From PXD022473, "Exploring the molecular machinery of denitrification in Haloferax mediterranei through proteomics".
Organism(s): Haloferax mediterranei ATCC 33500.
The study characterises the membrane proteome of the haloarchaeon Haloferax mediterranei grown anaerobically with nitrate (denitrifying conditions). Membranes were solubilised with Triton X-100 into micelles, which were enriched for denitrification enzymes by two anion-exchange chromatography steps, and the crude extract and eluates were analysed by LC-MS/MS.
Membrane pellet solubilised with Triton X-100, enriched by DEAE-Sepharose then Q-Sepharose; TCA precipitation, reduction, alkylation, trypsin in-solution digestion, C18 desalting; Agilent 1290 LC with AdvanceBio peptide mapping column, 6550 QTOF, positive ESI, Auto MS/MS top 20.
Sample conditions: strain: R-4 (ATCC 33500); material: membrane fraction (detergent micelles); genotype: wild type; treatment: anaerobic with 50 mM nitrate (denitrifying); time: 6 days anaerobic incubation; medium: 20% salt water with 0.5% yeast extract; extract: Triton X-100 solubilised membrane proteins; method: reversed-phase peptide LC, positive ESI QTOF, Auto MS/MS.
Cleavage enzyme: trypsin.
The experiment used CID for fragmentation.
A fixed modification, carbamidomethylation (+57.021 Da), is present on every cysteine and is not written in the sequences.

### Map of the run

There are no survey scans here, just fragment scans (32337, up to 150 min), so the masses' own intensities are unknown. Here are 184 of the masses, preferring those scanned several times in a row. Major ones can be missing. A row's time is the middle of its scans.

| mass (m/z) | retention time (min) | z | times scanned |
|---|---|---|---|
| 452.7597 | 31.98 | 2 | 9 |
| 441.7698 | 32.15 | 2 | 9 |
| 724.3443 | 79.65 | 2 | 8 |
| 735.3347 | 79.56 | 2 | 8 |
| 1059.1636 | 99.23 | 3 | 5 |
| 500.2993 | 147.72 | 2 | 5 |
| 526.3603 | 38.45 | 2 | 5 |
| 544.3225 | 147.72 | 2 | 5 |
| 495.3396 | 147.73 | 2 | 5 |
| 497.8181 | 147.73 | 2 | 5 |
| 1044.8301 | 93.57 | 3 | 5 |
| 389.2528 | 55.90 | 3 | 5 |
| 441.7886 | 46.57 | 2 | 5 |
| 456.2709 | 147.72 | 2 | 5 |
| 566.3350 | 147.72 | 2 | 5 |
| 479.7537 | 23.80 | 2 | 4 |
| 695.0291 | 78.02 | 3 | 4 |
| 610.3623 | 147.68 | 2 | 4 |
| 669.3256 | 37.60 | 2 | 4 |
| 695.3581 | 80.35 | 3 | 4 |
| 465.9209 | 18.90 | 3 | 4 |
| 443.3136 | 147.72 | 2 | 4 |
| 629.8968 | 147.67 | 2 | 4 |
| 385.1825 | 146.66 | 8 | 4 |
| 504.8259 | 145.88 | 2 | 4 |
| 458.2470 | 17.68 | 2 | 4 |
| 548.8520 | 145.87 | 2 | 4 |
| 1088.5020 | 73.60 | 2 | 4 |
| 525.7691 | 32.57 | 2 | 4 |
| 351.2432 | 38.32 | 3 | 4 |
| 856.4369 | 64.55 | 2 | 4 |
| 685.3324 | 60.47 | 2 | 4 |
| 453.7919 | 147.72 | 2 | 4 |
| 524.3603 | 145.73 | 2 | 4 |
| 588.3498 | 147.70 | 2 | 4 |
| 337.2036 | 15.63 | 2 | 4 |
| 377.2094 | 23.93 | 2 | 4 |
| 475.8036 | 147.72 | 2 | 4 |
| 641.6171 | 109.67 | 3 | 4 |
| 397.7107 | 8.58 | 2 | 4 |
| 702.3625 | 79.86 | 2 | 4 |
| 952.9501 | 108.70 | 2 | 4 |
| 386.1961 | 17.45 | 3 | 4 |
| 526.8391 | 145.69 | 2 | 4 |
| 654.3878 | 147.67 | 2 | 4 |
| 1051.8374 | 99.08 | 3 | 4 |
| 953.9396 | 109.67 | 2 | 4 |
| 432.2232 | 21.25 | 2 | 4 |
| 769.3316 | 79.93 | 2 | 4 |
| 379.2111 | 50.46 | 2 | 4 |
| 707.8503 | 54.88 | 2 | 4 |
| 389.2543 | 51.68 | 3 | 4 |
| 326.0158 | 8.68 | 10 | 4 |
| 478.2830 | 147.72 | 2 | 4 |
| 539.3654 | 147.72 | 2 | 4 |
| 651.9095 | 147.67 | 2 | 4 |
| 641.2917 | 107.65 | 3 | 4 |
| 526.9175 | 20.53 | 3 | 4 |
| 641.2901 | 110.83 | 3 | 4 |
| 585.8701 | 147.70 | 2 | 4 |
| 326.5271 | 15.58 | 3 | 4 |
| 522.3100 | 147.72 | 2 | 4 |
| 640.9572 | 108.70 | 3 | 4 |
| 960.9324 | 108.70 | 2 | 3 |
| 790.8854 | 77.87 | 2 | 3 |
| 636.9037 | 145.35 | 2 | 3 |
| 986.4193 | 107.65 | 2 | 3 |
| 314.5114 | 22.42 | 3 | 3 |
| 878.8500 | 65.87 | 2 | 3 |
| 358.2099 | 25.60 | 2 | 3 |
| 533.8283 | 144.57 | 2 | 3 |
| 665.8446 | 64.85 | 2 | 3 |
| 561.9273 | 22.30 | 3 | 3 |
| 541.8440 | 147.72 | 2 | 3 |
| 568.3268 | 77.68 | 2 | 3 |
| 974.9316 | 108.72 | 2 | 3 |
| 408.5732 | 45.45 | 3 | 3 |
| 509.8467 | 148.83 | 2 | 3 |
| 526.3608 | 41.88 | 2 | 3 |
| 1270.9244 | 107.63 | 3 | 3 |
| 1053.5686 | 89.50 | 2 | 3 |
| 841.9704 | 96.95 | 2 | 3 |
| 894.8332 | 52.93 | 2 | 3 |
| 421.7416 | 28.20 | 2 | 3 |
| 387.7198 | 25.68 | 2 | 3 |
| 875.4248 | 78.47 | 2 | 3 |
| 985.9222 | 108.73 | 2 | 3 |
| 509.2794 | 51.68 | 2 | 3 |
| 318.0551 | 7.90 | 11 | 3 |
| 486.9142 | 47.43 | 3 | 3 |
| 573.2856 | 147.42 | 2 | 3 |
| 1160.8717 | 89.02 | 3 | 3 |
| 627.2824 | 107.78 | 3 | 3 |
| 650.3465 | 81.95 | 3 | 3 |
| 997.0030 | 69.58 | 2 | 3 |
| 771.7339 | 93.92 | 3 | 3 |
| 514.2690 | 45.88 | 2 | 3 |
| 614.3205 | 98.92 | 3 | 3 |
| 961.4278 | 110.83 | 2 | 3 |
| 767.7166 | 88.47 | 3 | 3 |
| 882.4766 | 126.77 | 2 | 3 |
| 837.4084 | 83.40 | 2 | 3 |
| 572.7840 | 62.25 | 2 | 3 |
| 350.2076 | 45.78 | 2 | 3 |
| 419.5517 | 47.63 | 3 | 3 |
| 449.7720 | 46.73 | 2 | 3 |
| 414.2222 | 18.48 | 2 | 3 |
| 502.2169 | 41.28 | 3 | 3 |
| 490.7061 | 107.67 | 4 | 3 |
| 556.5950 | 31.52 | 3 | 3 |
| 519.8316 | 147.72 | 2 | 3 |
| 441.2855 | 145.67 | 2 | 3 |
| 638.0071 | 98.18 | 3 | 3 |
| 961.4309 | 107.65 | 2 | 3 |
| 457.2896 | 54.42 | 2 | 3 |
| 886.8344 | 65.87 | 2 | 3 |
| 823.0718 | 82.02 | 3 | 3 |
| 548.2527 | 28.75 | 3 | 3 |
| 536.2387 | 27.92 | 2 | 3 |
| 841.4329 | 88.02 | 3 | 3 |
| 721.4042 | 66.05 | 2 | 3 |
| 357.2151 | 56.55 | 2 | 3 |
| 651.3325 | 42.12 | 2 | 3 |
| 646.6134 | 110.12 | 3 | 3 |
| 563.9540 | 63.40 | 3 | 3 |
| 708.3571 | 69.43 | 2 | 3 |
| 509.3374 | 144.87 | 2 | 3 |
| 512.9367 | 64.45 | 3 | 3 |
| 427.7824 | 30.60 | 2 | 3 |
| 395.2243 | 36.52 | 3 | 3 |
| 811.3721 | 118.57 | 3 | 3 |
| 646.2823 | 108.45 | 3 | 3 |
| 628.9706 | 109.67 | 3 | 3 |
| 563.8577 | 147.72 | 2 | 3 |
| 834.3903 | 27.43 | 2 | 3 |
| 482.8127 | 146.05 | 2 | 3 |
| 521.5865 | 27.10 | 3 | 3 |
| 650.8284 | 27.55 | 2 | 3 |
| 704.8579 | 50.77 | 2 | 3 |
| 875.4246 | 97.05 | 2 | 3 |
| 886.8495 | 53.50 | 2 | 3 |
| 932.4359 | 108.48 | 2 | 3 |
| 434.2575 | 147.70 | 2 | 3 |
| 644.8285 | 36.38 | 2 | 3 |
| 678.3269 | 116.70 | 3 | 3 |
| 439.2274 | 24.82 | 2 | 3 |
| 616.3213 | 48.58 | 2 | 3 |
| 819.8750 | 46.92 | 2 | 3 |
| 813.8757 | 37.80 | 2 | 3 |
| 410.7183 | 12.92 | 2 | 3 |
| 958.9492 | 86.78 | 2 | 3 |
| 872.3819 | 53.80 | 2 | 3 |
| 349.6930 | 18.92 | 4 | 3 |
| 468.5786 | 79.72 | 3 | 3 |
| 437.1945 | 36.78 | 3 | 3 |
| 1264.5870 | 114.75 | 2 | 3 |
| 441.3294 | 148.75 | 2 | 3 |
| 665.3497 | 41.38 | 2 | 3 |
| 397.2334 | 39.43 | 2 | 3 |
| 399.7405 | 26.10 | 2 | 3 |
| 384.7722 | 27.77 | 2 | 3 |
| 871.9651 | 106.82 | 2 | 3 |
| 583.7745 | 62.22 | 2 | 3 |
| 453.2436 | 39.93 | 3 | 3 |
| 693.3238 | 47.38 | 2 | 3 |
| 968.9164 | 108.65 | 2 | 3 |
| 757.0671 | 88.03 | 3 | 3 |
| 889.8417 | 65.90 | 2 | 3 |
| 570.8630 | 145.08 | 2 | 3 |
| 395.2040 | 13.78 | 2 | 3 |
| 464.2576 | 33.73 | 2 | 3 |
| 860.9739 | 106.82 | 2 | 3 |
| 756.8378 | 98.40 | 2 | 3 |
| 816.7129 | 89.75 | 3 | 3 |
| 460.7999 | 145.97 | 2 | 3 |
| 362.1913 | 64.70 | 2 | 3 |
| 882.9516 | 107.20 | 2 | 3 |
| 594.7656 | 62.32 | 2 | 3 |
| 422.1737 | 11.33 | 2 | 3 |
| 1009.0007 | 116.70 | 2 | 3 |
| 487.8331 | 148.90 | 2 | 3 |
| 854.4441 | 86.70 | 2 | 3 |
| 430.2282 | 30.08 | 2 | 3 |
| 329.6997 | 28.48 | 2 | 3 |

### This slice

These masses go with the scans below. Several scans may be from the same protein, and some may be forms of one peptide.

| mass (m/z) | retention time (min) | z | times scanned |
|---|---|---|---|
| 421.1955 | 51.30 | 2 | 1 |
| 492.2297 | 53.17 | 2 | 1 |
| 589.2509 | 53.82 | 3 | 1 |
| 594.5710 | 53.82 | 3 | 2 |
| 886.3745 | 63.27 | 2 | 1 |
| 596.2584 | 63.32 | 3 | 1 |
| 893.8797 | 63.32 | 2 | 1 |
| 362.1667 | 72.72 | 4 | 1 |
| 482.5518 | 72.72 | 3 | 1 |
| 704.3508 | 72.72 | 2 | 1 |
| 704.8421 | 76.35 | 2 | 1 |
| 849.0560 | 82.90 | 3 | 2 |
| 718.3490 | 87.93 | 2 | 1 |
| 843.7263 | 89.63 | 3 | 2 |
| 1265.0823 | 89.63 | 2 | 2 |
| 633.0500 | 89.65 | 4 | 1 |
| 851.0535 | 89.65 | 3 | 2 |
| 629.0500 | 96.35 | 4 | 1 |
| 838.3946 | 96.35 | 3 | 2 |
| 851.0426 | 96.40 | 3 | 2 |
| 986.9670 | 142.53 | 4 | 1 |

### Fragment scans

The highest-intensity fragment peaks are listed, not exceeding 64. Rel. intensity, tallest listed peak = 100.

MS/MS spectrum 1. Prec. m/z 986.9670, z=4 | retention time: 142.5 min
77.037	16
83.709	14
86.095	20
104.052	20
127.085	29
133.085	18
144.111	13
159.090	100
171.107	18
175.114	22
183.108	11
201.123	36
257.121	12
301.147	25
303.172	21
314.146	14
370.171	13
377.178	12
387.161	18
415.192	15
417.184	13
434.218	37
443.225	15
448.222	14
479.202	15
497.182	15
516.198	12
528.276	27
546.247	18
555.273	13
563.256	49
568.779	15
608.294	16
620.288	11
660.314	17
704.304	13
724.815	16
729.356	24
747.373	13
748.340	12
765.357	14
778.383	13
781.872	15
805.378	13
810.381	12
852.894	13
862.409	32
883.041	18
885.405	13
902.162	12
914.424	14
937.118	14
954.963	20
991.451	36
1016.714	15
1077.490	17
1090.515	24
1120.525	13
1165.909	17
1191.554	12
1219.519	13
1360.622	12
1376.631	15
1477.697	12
Ion assignments: -
Top hit: no confident match

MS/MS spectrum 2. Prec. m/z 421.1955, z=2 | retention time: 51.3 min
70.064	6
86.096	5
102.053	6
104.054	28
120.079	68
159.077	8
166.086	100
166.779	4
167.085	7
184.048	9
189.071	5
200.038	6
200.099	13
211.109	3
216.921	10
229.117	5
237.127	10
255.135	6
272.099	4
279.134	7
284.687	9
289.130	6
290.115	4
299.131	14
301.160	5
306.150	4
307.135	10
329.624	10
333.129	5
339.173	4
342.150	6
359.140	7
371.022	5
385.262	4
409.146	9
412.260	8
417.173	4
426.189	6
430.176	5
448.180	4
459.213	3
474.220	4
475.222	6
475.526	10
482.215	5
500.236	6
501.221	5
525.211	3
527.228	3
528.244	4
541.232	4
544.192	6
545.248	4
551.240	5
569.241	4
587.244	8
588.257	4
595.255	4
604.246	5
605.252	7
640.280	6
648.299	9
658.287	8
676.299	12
Ion assignments:
166.086,y1 +F
237.127,y2 +A
482.215,y5 +GTS
229.117,b2 +EV
417.173,b4 +MG
605.252,b6 +TS
676.299,b7 +A
306.150,y3-18
595.255,y6-18
211.109,b2-18
342.150,b3-18
587.244,b6-18
658.287,b7-18
648.299,a7
159.077,internal-GT
290.115,internal-MGT
104.054,immonium M
120.079,immonium F
Top hit: EVMGTSAF (90%)

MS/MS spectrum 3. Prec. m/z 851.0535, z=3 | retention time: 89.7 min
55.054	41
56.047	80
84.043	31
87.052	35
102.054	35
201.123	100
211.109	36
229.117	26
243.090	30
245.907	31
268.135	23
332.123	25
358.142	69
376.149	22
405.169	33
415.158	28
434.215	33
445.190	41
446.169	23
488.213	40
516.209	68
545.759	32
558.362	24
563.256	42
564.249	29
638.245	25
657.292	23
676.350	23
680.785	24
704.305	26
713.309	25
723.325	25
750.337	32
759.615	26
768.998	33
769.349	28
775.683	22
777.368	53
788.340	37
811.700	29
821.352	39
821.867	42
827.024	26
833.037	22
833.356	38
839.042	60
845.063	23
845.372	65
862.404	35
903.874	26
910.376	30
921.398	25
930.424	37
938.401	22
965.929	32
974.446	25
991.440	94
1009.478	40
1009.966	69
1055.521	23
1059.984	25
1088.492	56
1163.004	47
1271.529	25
Ion assignments: -
Top hit: unknown

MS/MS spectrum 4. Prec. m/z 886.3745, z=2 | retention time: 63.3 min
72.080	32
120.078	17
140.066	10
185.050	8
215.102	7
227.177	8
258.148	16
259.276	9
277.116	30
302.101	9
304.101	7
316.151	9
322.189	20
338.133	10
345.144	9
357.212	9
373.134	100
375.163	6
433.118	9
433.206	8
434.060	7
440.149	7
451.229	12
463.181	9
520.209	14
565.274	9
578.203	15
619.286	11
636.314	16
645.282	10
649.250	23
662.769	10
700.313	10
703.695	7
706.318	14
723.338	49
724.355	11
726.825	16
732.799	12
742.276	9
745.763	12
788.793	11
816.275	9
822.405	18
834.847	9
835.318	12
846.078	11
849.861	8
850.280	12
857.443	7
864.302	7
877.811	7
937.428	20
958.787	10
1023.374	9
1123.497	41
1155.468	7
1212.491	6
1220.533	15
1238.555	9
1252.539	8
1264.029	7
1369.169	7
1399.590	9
Ion assignments:
322.189,y2 +FR
451.229,y3 +E
565.274,y4 +N
636.314,y5 +A
723.338,y6 +S
822.405,y7 +V
937.428,y8 +D
1123.497,y10 +GE
1252.539,y11 +E
1399.590,y12 +F
700.313,y12^2+
302.101,b3 +[Formyl]-ASD
373.134,b4 +A
520.209,b5 +F
649.250,b6 +E
835.318,b8 +GE
619.286,y5-17
706.318,y6-17
726.825,y13-18^2+
215.102,internal-DV
277.116,internal-FE
463.181,internal-DAFE
72.080,immonium V
120.078,immonium F
Top hit: [Formyl]-ASDAFEGEDVSANEFR (85%); another sequence or form (15%)

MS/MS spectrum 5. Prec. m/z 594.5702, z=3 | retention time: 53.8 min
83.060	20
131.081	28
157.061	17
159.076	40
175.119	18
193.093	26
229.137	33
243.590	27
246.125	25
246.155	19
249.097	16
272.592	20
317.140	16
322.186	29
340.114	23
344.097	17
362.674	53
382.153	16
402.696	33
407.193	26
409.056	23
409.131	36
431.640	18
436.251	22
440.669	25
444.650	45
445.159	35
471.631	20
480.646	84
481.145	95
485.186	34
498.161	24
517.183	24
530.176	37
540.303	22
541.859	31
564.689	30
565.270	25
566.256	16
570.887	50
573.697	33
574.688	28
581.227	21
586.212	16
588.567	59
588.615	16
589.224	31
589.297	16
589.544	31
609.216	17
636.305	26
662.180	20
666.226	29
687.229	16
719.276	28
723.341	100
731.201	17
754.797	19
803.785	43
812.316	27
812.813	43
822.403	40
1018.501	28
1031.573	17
Against scan 4, this peptide measures about 9.95 Da heavier. The peaks in common include scan 4's y2, y4, y5, y6 and y7.
Ion assignments:
175.119,y1 +R
322.186,y2 +F
565.270,y4 +NE
636.305,y5 +A
723.341,y6 +S
822.403,y7 +V
581.227,y10^2+ +GE[Cation:Ca]D
719.276,y12^2+ +FE
754.797,y13^2+ +A
812.316,y14^2+ +D
570.887,y15^3+ +S
159.076,b2 +AS
402.696,y7-18^2+
803.785,y14-17^2+
131.081,a2
588.567,precursor-18^3+
812.813,y14^2+ M+1
Top hit: ASDAFEGEDVSANEFR with a calcium ion in place of two protons (+37.947 Da) (unlocalised) (90%)

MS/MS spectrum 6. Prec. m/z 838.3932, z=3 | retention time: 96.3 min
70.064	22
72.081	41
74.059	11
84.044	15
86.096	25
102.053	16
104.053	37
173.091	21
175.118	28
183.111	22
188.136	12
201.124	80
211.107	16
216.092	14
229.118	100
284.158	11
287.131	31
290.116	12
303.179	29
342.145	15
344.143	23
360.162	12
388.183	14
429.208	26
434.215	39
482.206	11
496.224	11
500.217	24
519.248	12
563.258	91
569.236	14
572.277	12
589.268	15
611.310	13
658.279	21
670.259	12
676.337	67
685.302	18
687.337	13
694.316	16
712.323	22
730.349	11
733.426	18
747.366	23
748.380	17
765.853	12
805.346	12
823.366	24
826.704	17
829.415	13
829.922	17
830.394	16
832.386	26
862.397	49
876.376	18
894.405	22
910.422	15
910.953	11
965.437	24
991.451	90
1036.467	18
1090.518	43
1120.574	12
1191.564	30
Ion assignments:
175.118,y1 +R
303.179,y2 +Q
434.215,y3 +M
563.258,y4 +E
676.337,y5 +L
862.397,y7 +DA
991.451,y8 +E
496.224,y8^2+
1090.518,y9 +V
1191.564,y10 +T
229.118,b2 +EV
360.162,b3 +M
823.366,b8
894.405,b9 +A
965.437,b10 +A
1036.467,b11 +A
730.349,y6-17
765.853,y14-18^2+
910.422,y17-18^2+
211.107,b2-18
342.145,b3-18
500.217,b5-18
658.279,b7-18
805.346,b8-18
876.376,b9-18
102.053,a1
201.124,a2
832.386,precursor-18^3+
173.091,internal-AT
290.116,internal-MGT
344.143,internal-VED
388.183,internal-TGQT
72.081,immonium V
74.059,immonium T
84.044,immonium E-18
86.096,immonium L/I
104.053,immonium M
Top hit: EVMGTSAFAAATGQTVEDALEMQR (99%)

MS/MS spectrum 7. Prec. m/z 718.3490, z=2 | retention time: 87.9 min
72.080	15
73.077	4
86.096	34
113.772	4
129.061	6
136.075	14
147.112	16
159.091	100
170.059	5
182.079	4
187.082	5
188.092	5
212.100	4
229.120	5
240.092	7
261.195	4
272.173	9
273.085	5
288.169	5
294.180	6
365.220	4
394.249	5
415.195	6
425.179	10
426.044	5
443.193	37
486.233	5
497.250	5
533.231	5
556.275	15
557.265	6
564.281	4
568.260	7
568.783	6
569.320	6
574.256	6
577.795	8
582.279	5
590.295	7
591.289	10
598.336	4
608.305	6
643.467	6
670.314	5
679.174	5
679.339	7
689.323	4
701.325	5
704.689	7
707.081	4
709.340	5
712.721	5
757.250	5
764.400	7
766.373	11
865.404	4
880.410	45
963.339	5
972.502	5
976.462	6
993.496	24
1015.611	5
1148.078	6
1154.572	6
Ion assignments:
147.112,y1 +K
294.180,y2 +F
365.220,y3 +A
608.305,y5 +NE
679.339,y6 +A
766.373,y7 +S
880.410,y8 +N
993.496,y9 +L
497.250,y9^2+
590.295,y10^2+ +W
443.193,b3 +[Formyl]-DIW
556.275,b4 +L
670.314,b5 +N
591.289,y5-17
976.462,y9-17
425.179,b3-18
229.120,a2
415.195,a3
709.340,precursor-18^2+
86.096,immonium L/I
159.091,immonium W
Top hit: [Formyl]-DIWLNSANEAFK (80%); another sequence or form (20%)

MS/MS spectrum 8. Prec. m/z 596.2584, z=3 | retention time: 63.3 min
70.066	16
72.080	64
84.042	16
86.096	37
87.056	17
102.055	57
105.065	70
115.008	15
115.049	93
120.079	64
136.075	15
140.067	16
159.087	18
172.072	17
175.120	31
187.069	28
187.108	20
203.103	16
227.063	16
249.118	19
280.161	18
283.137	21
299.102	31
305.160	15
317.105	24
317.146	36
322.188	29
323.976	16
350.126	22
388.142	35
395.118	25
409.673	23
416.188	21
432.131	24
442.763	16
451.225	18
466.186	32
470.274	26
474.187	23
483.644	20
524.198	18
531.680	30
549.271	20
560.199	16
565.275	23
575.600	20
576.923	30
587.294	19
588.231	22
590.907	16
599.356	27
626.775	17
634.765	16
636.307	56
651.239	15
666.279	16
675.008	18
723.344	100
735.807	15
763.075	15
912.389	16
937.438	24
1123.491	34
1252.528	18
Compared with scan 5, this peptide measures about 5.06 Da heavier. Shared peaks include that scan's y1, y2, y4, y5 and y6.
Ion assignments:
175.120,y1 +R
322.188,y2 +F
451.225,y3 +E
565.275,y4 +N
283.137,y4^2+
636.307,y5 +A
723.344,y6 +S
937.438,y8 +DV
1123.491,y10 +GE
1252.528,y11 +E
626.775,y11^2+
115.049,b1 +[Carbamyl]-A
317.105,b3 +SD
388.142,b4 +A
305.160,y2-17
299.102,b3-18
87.056,a1
187.069,internal-DA
187.108,internal-VS
72.080,immonium V
102.055,immonium E
120.079,immonium F
Top hit: [Carbamyl]-ASDAFEGEDVSANEFR (85%); another sequence or form (15%)

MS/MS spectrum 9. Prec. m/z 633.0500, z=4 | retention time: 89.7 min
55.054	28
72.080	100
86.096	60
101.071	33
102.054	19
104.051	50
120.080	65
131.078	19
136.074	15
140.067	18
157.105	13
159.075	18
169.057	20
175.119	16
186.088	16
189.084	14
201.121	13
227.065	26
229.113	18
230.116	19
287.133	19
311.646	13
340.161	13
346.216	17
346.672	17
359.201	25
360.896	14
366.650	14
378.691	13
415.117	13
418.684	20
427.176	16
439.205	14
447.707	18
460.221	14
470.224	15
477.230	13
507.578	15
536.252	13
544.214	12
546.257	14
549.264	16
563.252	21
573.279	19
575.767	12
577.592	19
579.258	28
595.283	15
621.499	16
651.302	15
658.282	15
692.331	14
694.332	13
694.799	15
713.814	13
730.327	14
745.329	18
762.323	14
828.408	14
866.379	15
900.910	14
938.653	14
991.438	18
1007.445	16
Against scan 6, this peptide measures about 16.01 Da heavier. Recurring here: scan 6's y1. Shifted by that mass: that scan's y4 to 579.258, y8 to 1007.445.
Ion assignments:
175.119,y1 +R
579.258,y4 +EM[Oxidation]Q
692.331,y5 +L
346.672,y5^2+
1007.445,y8 +EDA
595.283,y10-18^2+
658.282,b7-18
102.054,a1
201.121,a2
287.133,internal-TGQ
72.080,immonium V
86.096,immonium L/I
101.071,immonium Q
104.051,immonium M
120.080,immonium F
Top hit: EVMGTSAFAAATGQTVEDALEM[Oxidation]QR (60%); another sequence or form (40%)

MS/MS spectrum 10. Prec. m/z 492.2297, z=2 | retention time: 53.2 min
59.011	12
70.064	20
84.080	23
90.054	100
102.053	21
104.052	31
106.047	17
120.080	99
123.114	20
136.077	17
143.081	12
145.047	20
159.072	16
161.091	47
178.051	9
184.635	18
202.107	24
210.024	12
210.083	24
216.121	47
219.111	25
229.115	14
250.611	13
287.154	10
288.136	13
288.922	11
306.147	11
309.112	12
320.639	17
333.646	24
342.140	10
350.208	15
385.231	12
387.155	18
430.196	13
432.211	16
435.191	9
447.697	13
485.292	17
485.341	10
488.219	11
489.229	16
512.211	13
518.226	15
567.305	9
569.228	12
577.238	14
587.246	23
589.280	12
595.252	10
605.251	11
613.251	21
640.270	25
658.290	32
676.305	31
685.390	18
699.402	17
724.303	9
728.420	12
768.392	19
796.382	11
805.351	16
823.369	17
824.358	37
Compared with scan 2, this peptide measures about 142.07 Da heavier. The peaks in common include scan 2's b2, b6 and b7.
Ion assignments:
90.054,y1 +A
161.091,y2 +A
229.115,b2 +EV
518.226,b5 +MGT
605.251,b6 +S
676.305,b7 +A
823.369,b8 +F
143.081,y2-18
342.140,b3-18
587.246,b6-18
658.290,b7-18
805.351,b8-18
102.053,a1
288.136,internal-VMG
104.052,immonium M
120.080,immonium F
Top hit: EVMGTSAFAA (99%)

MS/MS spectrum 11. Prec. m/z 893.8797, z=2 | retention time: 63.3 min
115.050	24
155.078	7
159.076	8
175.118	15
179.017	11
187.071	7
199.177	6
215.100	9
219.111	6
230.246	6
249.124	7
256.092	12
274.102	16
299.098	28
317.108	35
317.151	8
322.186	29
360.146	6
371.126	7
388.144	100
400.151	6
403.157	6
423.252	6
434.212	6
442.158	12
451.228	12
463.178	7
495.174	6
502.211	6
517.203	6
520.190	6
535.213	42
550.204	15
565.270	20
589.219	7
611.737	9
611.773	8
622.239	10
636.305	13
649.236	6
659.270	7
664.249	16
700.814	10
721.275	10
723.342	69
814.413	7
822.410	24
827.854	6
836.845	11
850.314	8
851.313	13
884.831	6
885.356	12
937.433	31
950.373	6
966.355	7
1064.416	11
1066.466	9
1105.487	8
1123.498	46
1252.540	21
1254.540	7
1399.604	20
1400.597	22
The same neutral mass as scan 8, at another charge and at about the same time. Recurring here: that scan's y2, y3, y4, y5, y6, y8, y10 and y11.
Ion assignments:
175.118,y1 +R
322.186,y2 +F
451.228,y3 +E
565.270,y4 +N
636.305,y5 +A
723.342,y6 +S
822.410,y7 +V
937.433,y8 +D
1066.466,y9 +E
1123.498,y10 +G
1252.540,y11 +E
1399.604,y12 +F
836.845,y15^2+ +SDA
115.050,b1 +[Carbamyl]-A
317.108,b3 +SD
388.144,b4 +A
535.213,b5 +F
664.249,b6 +E
721.275,b7 +G
850.314,b8 +E
1064.416,b10 +DV
1105.487,y10-18
827.854,y15-18^2+
299.098,b3-18
517.203,b5-18
885.356,precursor-17^2+
159.076,internal-SA
187.071,internal-DA
215.100,internal-DV
219.111,internal-AF
256.092,internal-SDA-18
274.102,internal-SDA
463.178,internal-DAFE
1400.597,y12 M+1
Top hit: [Carbamyl]-ASDAFEGEDVSANEFR (85%); another sequence or form (15%)

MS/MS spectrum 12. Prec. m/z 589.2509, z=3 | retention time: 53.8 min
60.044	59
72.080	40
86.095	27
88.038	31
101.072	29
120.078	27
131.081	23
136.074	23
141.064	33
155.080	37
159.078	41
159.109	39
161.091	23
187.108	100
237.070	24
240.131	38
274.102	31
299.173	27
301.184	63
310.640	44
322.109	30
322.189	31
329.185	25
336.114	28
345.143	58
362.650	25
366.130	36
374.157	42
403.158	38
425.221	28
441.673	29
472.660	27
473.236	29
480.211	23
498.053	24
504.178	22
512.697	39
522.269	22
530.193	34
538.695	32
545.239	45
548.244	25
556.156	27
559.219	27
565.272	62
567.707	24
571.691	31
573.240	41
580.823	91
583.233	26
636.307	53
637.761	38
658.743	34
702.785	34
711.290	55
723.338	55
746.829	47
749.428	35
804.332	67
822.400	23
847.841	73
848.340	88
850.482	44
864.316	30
Against scan 4, this peptide measures about 6.00 Da lighter. Shared peaks include scan 4's y2, y4, y5, y6 and y7.
Ion assignments:
322.189,y2 +FR
565.272,y4 +NE
636.307,y5 +A
723.338,y6 +S
822.400,y7 +V
480.211,y8^2+ +D[Cation:Na]
573.240,y10^2+ +GE
637.761,y11^2+ +E
711.290,y12^2+ +F
746.829,y13^2+ +A
804.332,y14^2+ +D
847.841,y15^2+ +S
159.078,b2 +AS
274.102,b3 +D
345.143,b4 +A
548.244,y4-17
702.785,y12-17^2+
141.064,b2-18
131.081,a2
583.233,precursor-18^3+
60.044,immonium S
72.080,immonium V
88.038,immonium D
120.078,immonium F
848.340,y15^2+ M+1
Top hit: ASDAFEGEDVSANEFR with a sodium ion in place of a proton (+21.982 Da) (unlocalised) (90%)

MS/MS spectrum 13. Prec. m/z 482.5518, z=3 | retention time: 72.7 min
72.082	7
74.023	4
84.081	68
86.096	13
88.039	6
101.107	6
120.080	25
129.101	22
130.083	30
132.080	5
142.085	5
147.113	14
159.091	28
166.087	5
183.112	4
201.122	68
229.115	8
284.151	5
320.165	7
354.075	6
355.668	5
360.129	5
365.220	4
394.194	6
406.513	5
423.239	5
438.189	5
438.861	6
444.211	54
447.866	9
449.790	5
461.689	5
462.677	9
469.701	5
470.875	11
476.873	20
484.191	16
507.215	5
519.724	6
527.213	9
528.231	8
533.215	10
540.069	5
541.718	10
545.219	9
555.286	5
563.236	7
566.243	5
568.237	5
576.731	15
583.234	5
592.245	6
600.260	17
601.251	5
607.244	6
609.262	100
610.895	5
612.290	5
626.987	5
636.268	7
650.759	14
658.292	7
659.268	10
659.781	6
Ion assignments: -
Top hit: not identified

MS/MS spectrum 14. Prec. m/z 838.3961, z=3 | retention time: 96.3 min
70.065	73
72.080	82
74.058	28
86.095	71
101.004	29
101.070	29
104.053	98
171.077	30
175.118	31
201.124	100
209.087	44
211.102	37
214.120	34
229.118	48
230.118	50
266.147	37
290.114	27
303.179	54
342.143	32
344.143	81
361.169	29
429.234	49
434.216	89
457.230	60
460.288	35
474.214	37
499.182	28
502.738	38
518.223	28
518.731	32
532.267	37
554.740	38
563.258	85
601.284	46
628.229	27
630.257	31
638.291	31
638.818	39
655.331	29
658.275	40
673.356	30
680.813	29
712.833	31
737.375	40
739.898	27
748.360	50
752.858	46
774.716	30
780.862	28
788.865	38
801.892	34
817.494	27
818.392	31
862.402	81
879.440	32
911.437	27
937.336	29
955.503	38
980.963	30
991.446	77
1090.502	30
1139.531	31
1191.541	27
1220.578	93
The same precursor as scan 6 and at about the same time. Recurring here: that scan's b2, y1, y2, y3, y4, y7, y8 and y9.
Ion assignments:
175.118,y1 +R
303.179,y2 +Q
434.216,y3 +M
563.258,y4 +E
862.402,y7 +DAL
991.446,y8 +E
1090.502,y9 +V
229.118,b2 +EV
518.223,b5 +MGT
342.143,b3-18
658.275,b7-18
201.124,a2
290.114,internal-MGT
344.143,internal-VED
72.080,immonium V
86.095,immonium L/I
101.070,immonium Q
104.053,immonium M
Top hit: EVMGTSAFAAATGQTVEDALEMQR (90%)

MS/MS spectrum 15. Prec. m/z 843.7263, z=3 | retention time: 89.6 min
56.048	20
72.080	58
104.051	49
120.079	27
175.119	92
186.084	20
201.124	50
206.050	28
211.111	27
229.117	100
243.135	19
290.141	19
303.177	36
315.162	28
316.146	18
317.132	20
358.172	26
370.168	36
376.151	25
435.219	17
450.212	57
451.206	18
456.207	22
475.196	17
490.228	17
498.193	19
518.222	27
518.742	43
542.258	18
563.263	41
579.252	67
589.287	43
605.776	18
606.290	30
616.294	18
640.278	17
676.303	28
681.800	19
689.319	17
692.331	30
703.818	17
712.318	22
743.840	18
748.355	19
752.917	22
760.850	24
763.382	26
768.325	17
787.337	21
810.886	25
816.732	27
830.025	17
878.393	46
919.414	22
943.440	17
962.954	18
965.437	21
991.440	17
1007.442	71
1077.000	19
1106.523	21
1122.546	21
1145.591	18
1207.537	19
Compared with scan 14, the neutral mass is about 15.99 Da heavier. The peaks in common include scan 14's b2, b5, y1 and y2. Shifted by that mass: scan 14's y3 to 450.212, y4 to 579.252, y7 to 878.393, y8 to 1007.442.
Ion assignments:
175.119,y1 +R
303.177,y2 +Q
450.212,y3 +M[Oxidation]
579.252,y4 +E
692.331,y5 +L
763.382,y6 +A
878.393,y7 +D
1007.442,y8 +E
1106.523,y9 +V
962.954,y18^2+
229.117,b2 +EV
518.222,b5 +MGT
676.303,b7 +SA
965.437,b10 +FAA
943.440,y8-64
1077.000,y21-17^2+
211.111,b2-18
201.124,a2
490.228,a5
243.135,internal-LE
358.172,internal-ATGQ
72.080,immonium V
104.051,immonium M
120.079,immonium F
Top hit: EVMGTSAFAAATGQTVEDALEM[Oxidation]QR (99%)

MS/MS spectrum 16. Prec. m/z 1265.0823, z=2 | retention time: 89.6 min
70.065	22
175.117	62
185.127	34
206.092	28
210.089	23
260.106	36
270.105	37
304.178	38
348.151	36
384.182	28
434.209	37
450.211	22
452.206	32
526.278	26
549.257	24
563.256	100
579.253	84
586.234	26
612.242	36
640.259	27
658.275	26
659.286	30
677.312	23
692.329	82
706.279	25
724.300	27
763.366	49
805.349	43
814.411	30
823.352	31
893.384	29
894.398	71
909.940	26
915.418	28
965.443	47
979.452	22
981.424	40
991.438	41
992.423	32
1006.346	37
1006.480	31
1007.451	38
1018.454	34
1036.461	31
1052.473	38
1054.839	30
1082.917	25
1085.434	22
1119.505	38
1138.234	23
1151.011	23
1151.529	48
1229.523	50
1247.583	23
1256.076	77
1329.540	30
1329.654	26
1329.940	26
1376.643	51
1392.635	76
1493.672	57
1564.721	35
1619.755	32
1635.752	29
The same neutral mass as scan 15, at another charge and at about the same time. The peaks in common include that scan's b10, y1, y3, y4, y5, y6 and y8.
Ion assignments:
175.117,y1 +R
450.211,y3 +M[Oxidation]Q
579.253,y4 +E
692.329,y5 +L
763.366,y6 +A
1007.451,y8 +ED
1392.635,y12
1493.672,y13 +T
1564.721,y14 +A
1635.752,y15 +A
1006.480,y19^2+
1151.011,y22^2+ +MGT
823.352,b8
894.398,b9 +A
965.443,b10 +A
1036.461,b11 +A
658.275,b7-18
805.349,b8-18
1018.454,b11-18
1119.505,b12-18
1256.076,precursor-18^2+
185.127,internal-AL
Top hit: EVMGTSAFAAATGQTVEDALEM[Oxidation]QR (99%)

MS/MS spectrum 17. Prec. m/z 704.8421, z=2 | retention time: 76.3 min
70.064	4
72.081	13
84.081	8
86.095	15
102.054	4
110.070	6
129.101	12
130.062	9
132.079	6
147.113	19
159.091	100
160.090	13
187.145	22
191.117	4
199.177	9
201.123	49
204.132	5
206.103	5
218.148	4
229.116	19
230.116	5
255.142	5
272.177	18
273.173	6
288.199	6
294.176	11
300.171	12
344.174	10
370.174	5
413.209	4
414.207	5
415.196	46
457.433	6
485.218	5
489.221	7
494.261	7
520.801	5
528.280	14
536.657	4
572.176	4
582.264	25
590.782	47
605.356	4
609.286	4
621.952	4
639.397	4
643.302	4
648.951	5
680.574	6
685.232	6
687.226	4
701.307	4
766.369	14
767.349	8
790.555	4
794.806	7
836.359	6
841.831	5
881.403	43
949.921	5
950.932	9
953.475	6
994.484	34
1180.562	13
Ion assignments:
147.113,y1 +K
294.176,y2 +F
494.261,y4 +EA
766.369,y7 +SAN
881.403,y8 +N[Deamidated]
994.484,y9 +L
1180.562,y10 +W
590.782,y10^2+
229.116,b2 +DI
415.196,b3 +W
528.280,b4 +L
643.302,b5 +N[Deamidated]
129.101,y1-18
582.264,y10-17^2+
201.123,a2
272.177,internal-IW-28
300.171,internal-IW
84.081,immonium K-17
86.095,immonium L/I
102.054,immonium E
159.091,immonium W
Top hit: DIWLN[Deamidated]SANEAFK (50%); DIWLNSAN[Deamidated]EAFK (45%)

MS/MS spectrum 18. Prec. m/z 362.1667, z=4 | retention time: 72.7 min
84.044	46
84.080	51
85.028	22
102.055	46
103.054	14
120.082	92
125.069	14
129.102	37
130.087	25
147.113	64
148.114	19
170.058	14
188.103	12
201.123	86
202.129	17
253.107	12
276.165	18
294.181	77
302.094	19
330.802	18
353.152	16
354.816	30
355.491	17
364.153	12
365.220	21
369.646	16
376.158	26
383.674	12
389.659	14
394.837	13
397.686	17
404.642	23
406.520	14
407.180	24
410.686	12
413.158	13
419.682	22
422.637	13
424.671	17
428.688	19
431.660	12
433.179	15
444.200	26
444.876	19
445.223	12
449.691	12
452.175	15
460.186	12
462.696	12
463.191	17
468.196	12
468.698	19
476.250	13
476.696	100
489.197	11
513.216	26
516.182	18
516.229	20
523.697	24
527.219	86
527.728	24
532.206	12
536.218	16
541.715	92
Ion assignments:
147.113,y1 +K
294.181,y2 +F
365.220,y3 +A
532.206,y4 +E[Cation:Ca]
516.229,y9^2+
129.102,y1-18
130.087,y1-17
201.123,a2
84.080,immonium K-17
120.082,immonium F
148.114,y1 M+1
Top hit: DIWLNSANEAFK, carrying a calcium ion in place of two protons (+37.947 Da) at an undetermined site (40%); another sequence or form (60%)

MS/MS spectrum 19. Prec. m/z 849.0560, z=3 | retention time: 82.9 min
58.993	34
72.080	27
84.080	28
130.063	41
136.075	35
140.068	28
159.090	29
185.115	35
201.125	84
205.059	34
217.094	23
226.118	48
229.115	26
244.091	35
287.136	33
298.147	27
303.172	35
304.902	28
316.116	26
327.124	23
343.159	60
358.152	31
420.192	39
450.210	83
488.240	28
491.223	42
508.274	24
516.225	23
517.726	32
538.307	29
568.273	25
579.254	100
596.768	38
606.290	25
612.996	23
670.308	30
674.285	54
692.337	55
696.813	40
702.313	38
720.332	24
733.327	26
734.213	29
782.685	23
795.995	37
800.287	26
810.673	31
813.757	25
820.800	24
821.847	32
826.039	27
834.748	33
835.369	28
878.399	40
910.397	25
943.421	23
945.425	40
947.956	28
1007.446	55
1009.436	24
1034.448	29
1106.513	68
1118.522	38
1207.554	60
Compared with scan 15, the neutral mass is about 15.99 Da heavier. Recurring here: that scan's b2, y2, y3, y4, y5, y7, y8 and y9.
Ion assignments:
303.172,y2 +QR
450.210,y3 +M[Oxidation]
579.254,y4 +E
692.337,y5 +L
878.399,y7 +DA
1007.446,y8 +E
1106.513,y9 +V
1207.554,y10 +T
696.813,y12^2+ +GQ
229.115,b2 +EV
910.397,b9
217.094,y3-17^2+
674.285,b7-18
1034.448,b11-18
201.125,a2
287.136,internal-TGQ
72.080,immonium V
Top hit: EVM[Oxidation]GTSAFAAATGQTVEDALEM[Oxidation]QR (90%)

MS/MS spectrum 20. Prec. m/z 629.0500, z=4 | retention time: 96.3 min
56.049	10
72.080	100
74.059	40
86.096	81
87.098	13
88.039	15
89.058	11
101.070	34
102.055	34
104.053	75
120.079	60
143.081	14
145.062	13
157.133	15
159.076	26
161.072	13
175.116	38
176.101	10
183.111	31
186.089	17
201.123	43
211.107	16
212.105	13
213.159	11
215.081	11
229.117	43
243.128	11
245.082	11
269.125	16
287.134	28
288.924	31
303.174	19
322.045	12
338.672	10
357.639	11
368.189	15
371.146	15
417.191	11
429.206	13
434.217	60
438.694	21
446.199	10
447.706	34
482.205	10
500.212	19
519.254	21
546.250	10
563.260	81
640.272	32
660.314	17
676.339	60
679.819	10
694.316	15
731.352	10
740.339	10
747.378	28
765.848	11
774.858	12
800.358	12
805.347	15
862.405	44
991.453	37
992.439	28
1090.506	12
The same neutral mass as scan 14, in a different charge state and at about the same time. Shared peaks include scan 14's b2, y1, y2, y3, y4, y7, y8 and y9.
Ion assignments:
175.116,y1 +R
303.174,y2 +Q
434.217,y3 +M
563.260,y4 +E
676.339,y5 +L
338.672,y5^2+
747.378,y6 +A
862.405,y7 +D
991.453,y8 +E
1090.506,y9 +V
660.314,y11^2+ +QT
774.858,y14^2+ +ATG
229.117,b2 +EV
417.191,y3-17
679.819,y12-18^2+
765.848,y14-18^2+
211.107,b2-18
500.212,b5-18
805.347,b8-18
102.055,a1
201.123,a2
143.081,internal-AA
159.076,internal-GT
269.125,internal-TGQ-18
287.134,internal-TGQ
72.080,immonium V
74.059,immonium T
86.096,immonium L/I
88.039,immonium D
101.070,immonium Q
104.053,immonium M
120.079,immonium F
Top hit: EVMGTSAFAAATGQTVEDALEMQR (99%)

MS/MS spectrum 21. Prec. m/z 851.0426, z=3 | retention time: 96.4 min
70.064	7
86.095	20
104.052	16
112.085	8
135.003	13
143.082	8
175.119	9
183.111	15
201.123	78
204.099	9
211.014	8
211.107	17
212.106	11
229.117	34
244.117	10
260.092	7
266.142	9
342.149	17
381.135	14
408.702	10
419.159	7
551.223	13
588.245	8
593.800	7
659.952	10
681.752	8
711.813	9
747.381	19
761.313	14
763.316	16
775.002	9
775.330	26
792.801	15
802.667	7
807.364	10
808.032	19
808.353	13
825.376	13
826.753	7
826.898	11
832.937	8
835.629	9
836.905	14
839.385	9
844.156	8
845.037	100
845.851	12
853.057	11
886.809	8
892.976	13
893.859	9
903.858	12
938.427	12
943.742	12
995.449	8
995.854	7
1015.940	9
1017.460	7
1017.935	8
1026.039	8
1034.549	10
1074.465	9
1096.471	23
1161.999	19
Ion assignments:
175.119,y1 +R
747.381,y6
938.427,y17^2+
1017.460,y19^2+ +SA
1096.471,y21^2+ +GT
1161.999,y22^2+ +M
775.002,y22^3+
808.032,y23^3+ +V
229.117,b2 +EV
211.107,b2-18
342.149,b3-18
201.123,a2
845.037,precursor-18^3+
143.082,internal-AA
86.095,immonium L/I
104.052,immonium M
112.085,immonium R-17
Top hit: EVMGTSAFAAATGQTVEDALEMQR with a calcium ion in place of two protons (+37.947 Da) (unlocalised) (35%); another sequence or form (65%)

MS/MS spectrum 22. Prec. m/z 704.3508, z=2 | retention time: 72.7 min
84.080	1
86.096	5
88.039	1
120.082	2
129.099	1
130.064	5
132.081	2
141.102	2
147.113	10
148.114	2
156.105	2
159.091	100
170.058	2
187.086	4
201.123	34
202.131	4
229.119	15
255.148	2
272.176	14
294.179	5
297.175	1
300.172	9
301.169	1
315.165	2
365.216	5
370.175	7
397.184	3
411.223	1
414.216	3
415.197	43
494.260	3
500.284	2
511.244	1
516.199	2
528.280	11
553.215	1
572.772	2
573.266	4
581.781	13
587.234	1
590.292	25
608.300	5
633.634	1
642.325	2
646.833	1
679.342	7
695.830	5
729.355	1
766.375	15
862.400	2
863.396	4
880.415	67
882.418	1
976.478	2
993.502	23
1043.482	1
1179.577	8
Ion assignments:
147.113,y1 +K
294.179,y2 +F
365.216,y3 +A
494.260,y4 +E
608.300,y5 +N
679.342,y6 +A
766.375,y7 +S
880.415,y8 +N
993.502,y9 +L
1179.577,y10 +W
590.292,y10^2+
646.833,y11^2+ +I
229.119,b2 +DI
415.197,b3 +W
528.280,b4 +L
642.325,b5 +N
729.355,b6 +S
1043.482,b9 +ANE
862.400,y8-18
863.396,y8-17
976.478,y9-17
581.781,y10-17^2+
397.184,b3-18
88.039,a1
201.123,a2
500.284,a4
695.830,precursor-17^2+
272.176,internal-IW-28
300.172,internal-IW
315.165,internal-LNS
414.216,internal-WLN
84.080,immonium K-17
86.096,immonium L/I
120.082,immonium F
159.091,immonium W
Top hit: DIWLNSANEAFK (99%)

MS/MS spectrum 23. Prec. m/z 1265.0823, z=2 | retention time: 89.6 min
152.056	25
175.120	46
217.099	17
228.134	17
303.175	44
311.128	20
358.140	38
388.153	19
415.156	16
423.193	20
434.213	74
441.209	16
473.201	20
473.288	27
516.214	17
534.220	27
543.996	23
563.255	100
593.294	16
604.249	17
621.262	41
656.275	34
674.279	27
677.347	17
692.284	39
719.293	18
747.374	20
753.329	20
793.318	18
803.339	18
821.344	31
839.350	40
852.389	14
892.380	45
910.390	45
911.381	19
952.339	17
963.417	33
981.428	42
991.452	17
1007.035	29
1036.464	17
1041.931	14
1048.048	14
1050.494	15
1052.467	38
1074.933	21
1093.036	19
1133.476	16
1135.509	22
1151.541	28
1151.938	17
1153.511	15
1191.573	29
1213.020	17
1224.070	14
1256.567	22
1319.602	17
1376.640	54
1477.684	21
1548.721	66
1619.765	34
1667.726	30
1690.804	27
Relative to scan 19, this peptide measures about 16.00 Da lighter. Recurring here: scan 19's b9 and y2. Moved by the same mass: scan 19's y3 to 434.213, y4 to 563.255, y8 to 991.452, y10 to 1191.573.
Ion assignments:
175.120,y1 +R
303.175,y2 +Q
434.213,y3 +M
563.255,y4 +E
747.374,y6 +AL
991.452,y8 +ED
1191.573,y10 +TV
1319.602,y11 +Q
1376.640,y12 +G
1477.684,y13 +T
1548.721,y14 +A
1619.765,y15 +A
1690.804,y16 +A
534.220,b5
621.262,b6 +S
692.284,b7 +A
839.350,b8 +F
910.390,b9 +A
981.428,b10 +A
1052.467,b11 +A
1153.511,b12 +T
1667.726,b17
358.140,b3-18
415.156,b4-18
516.214,b5-18
674.279,b7-18
821.344,b8-18
892.380,b9-18
963.417,b10-18
1135.509,b12-18
1256.567,precursor-17^2+
Top hit: EVM[Oxidation]GTSAFAAATGQTVEDALEMQR (99%)

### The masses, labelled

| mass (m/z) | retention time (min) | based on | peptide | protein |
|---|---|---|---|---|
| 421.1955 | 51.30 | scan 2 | EVMGTSAF | phaE |
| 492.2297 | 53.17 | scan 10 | EVMGTSAFAA | phaE |
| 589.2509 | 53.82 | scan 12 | ASDAFEGEDVSANEFR and a sodium ion in place of a proton (+21.982 Da), position not fixed by the fragments | phaE |
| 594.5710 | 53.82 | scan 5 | ASDAFEGEDVSANEFR with a calcium ion in place of two protons (+37.947 Da); the site is not settled | phaE |
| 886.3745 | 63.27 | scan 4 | [Formyl]-ASDAFEGEDVSANEFR | phaE |
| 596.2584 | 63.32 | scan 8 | [Carbamyl]-ASDAFEGEDVSANEFR | phaE |
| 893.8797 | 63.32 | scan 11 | [Carbamyl]-ASDAFEGEDVSANEFR | phaE |
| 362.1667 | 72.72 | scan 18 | DIWLNSANEAFK plus a calcium ion in place of two protons (+37.947 Da), site not determined (only a guess) | phaE, if the peptide is right |
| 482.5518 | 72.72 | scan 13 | unknown | - |
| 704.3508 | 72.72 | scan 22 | DIWLNSANEAFK | phaE |
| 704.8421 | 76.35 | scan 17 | DIWLN[Deamidated]SANEAFK (site uncertain) | phaE |
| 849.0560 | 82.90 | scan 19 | EVM[Oxidation]GTSAFAAATGQTVEDALEM[Oxidation]QR | phaE |
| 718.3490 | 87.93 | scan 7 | [Formyl]-DIWLNSANEAFK (uncertain) | phaE, if the peptide is right |
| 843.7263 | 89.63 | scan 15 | EVMGTSAFAAATGQTVEDALEM[Oxidation]QR | phaE |
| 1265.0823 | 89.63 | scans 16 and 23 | EVM[Oxidation]GTSAFAAATGQTVEDALEMQR | phaE |
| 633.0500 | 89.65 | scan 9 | EVMGTSAFAAATGQTVEDALEM[Oxidation]QR (uncertain) | phaE, if the peptide is right |
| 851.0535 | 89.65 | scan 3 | unknown | - |
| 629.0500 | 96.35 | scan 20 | EVMGTSAFAAATGQTVEDALEMQR | phaE |
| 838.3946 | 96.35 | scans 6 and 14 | EVMGTSAFAAATGQTVEDALEMQR | phaE |
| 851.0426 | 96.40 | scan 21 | EVMGTSAFAAATGQTVEDALEMQR plus a calcium ion in place of two protons (+37.947 Da), site not determined (only a guess) | phaE, if the peptide is right |
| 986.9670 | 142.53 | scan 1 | unknown | - |

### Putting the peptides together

- Scans 2, 4, 5, 6, 8, 10, 11, 12, 14, 15, 16, 17, 19, 20, 22 and 23: 5 peptides of Poly(3-hydroxyalkanoate) polymerase subunit PhaE (phaE, I3R9Z3). These scans cover residues 78-129 of its 182 residues. Scans 7, 9, 18 and 21 may belong here too.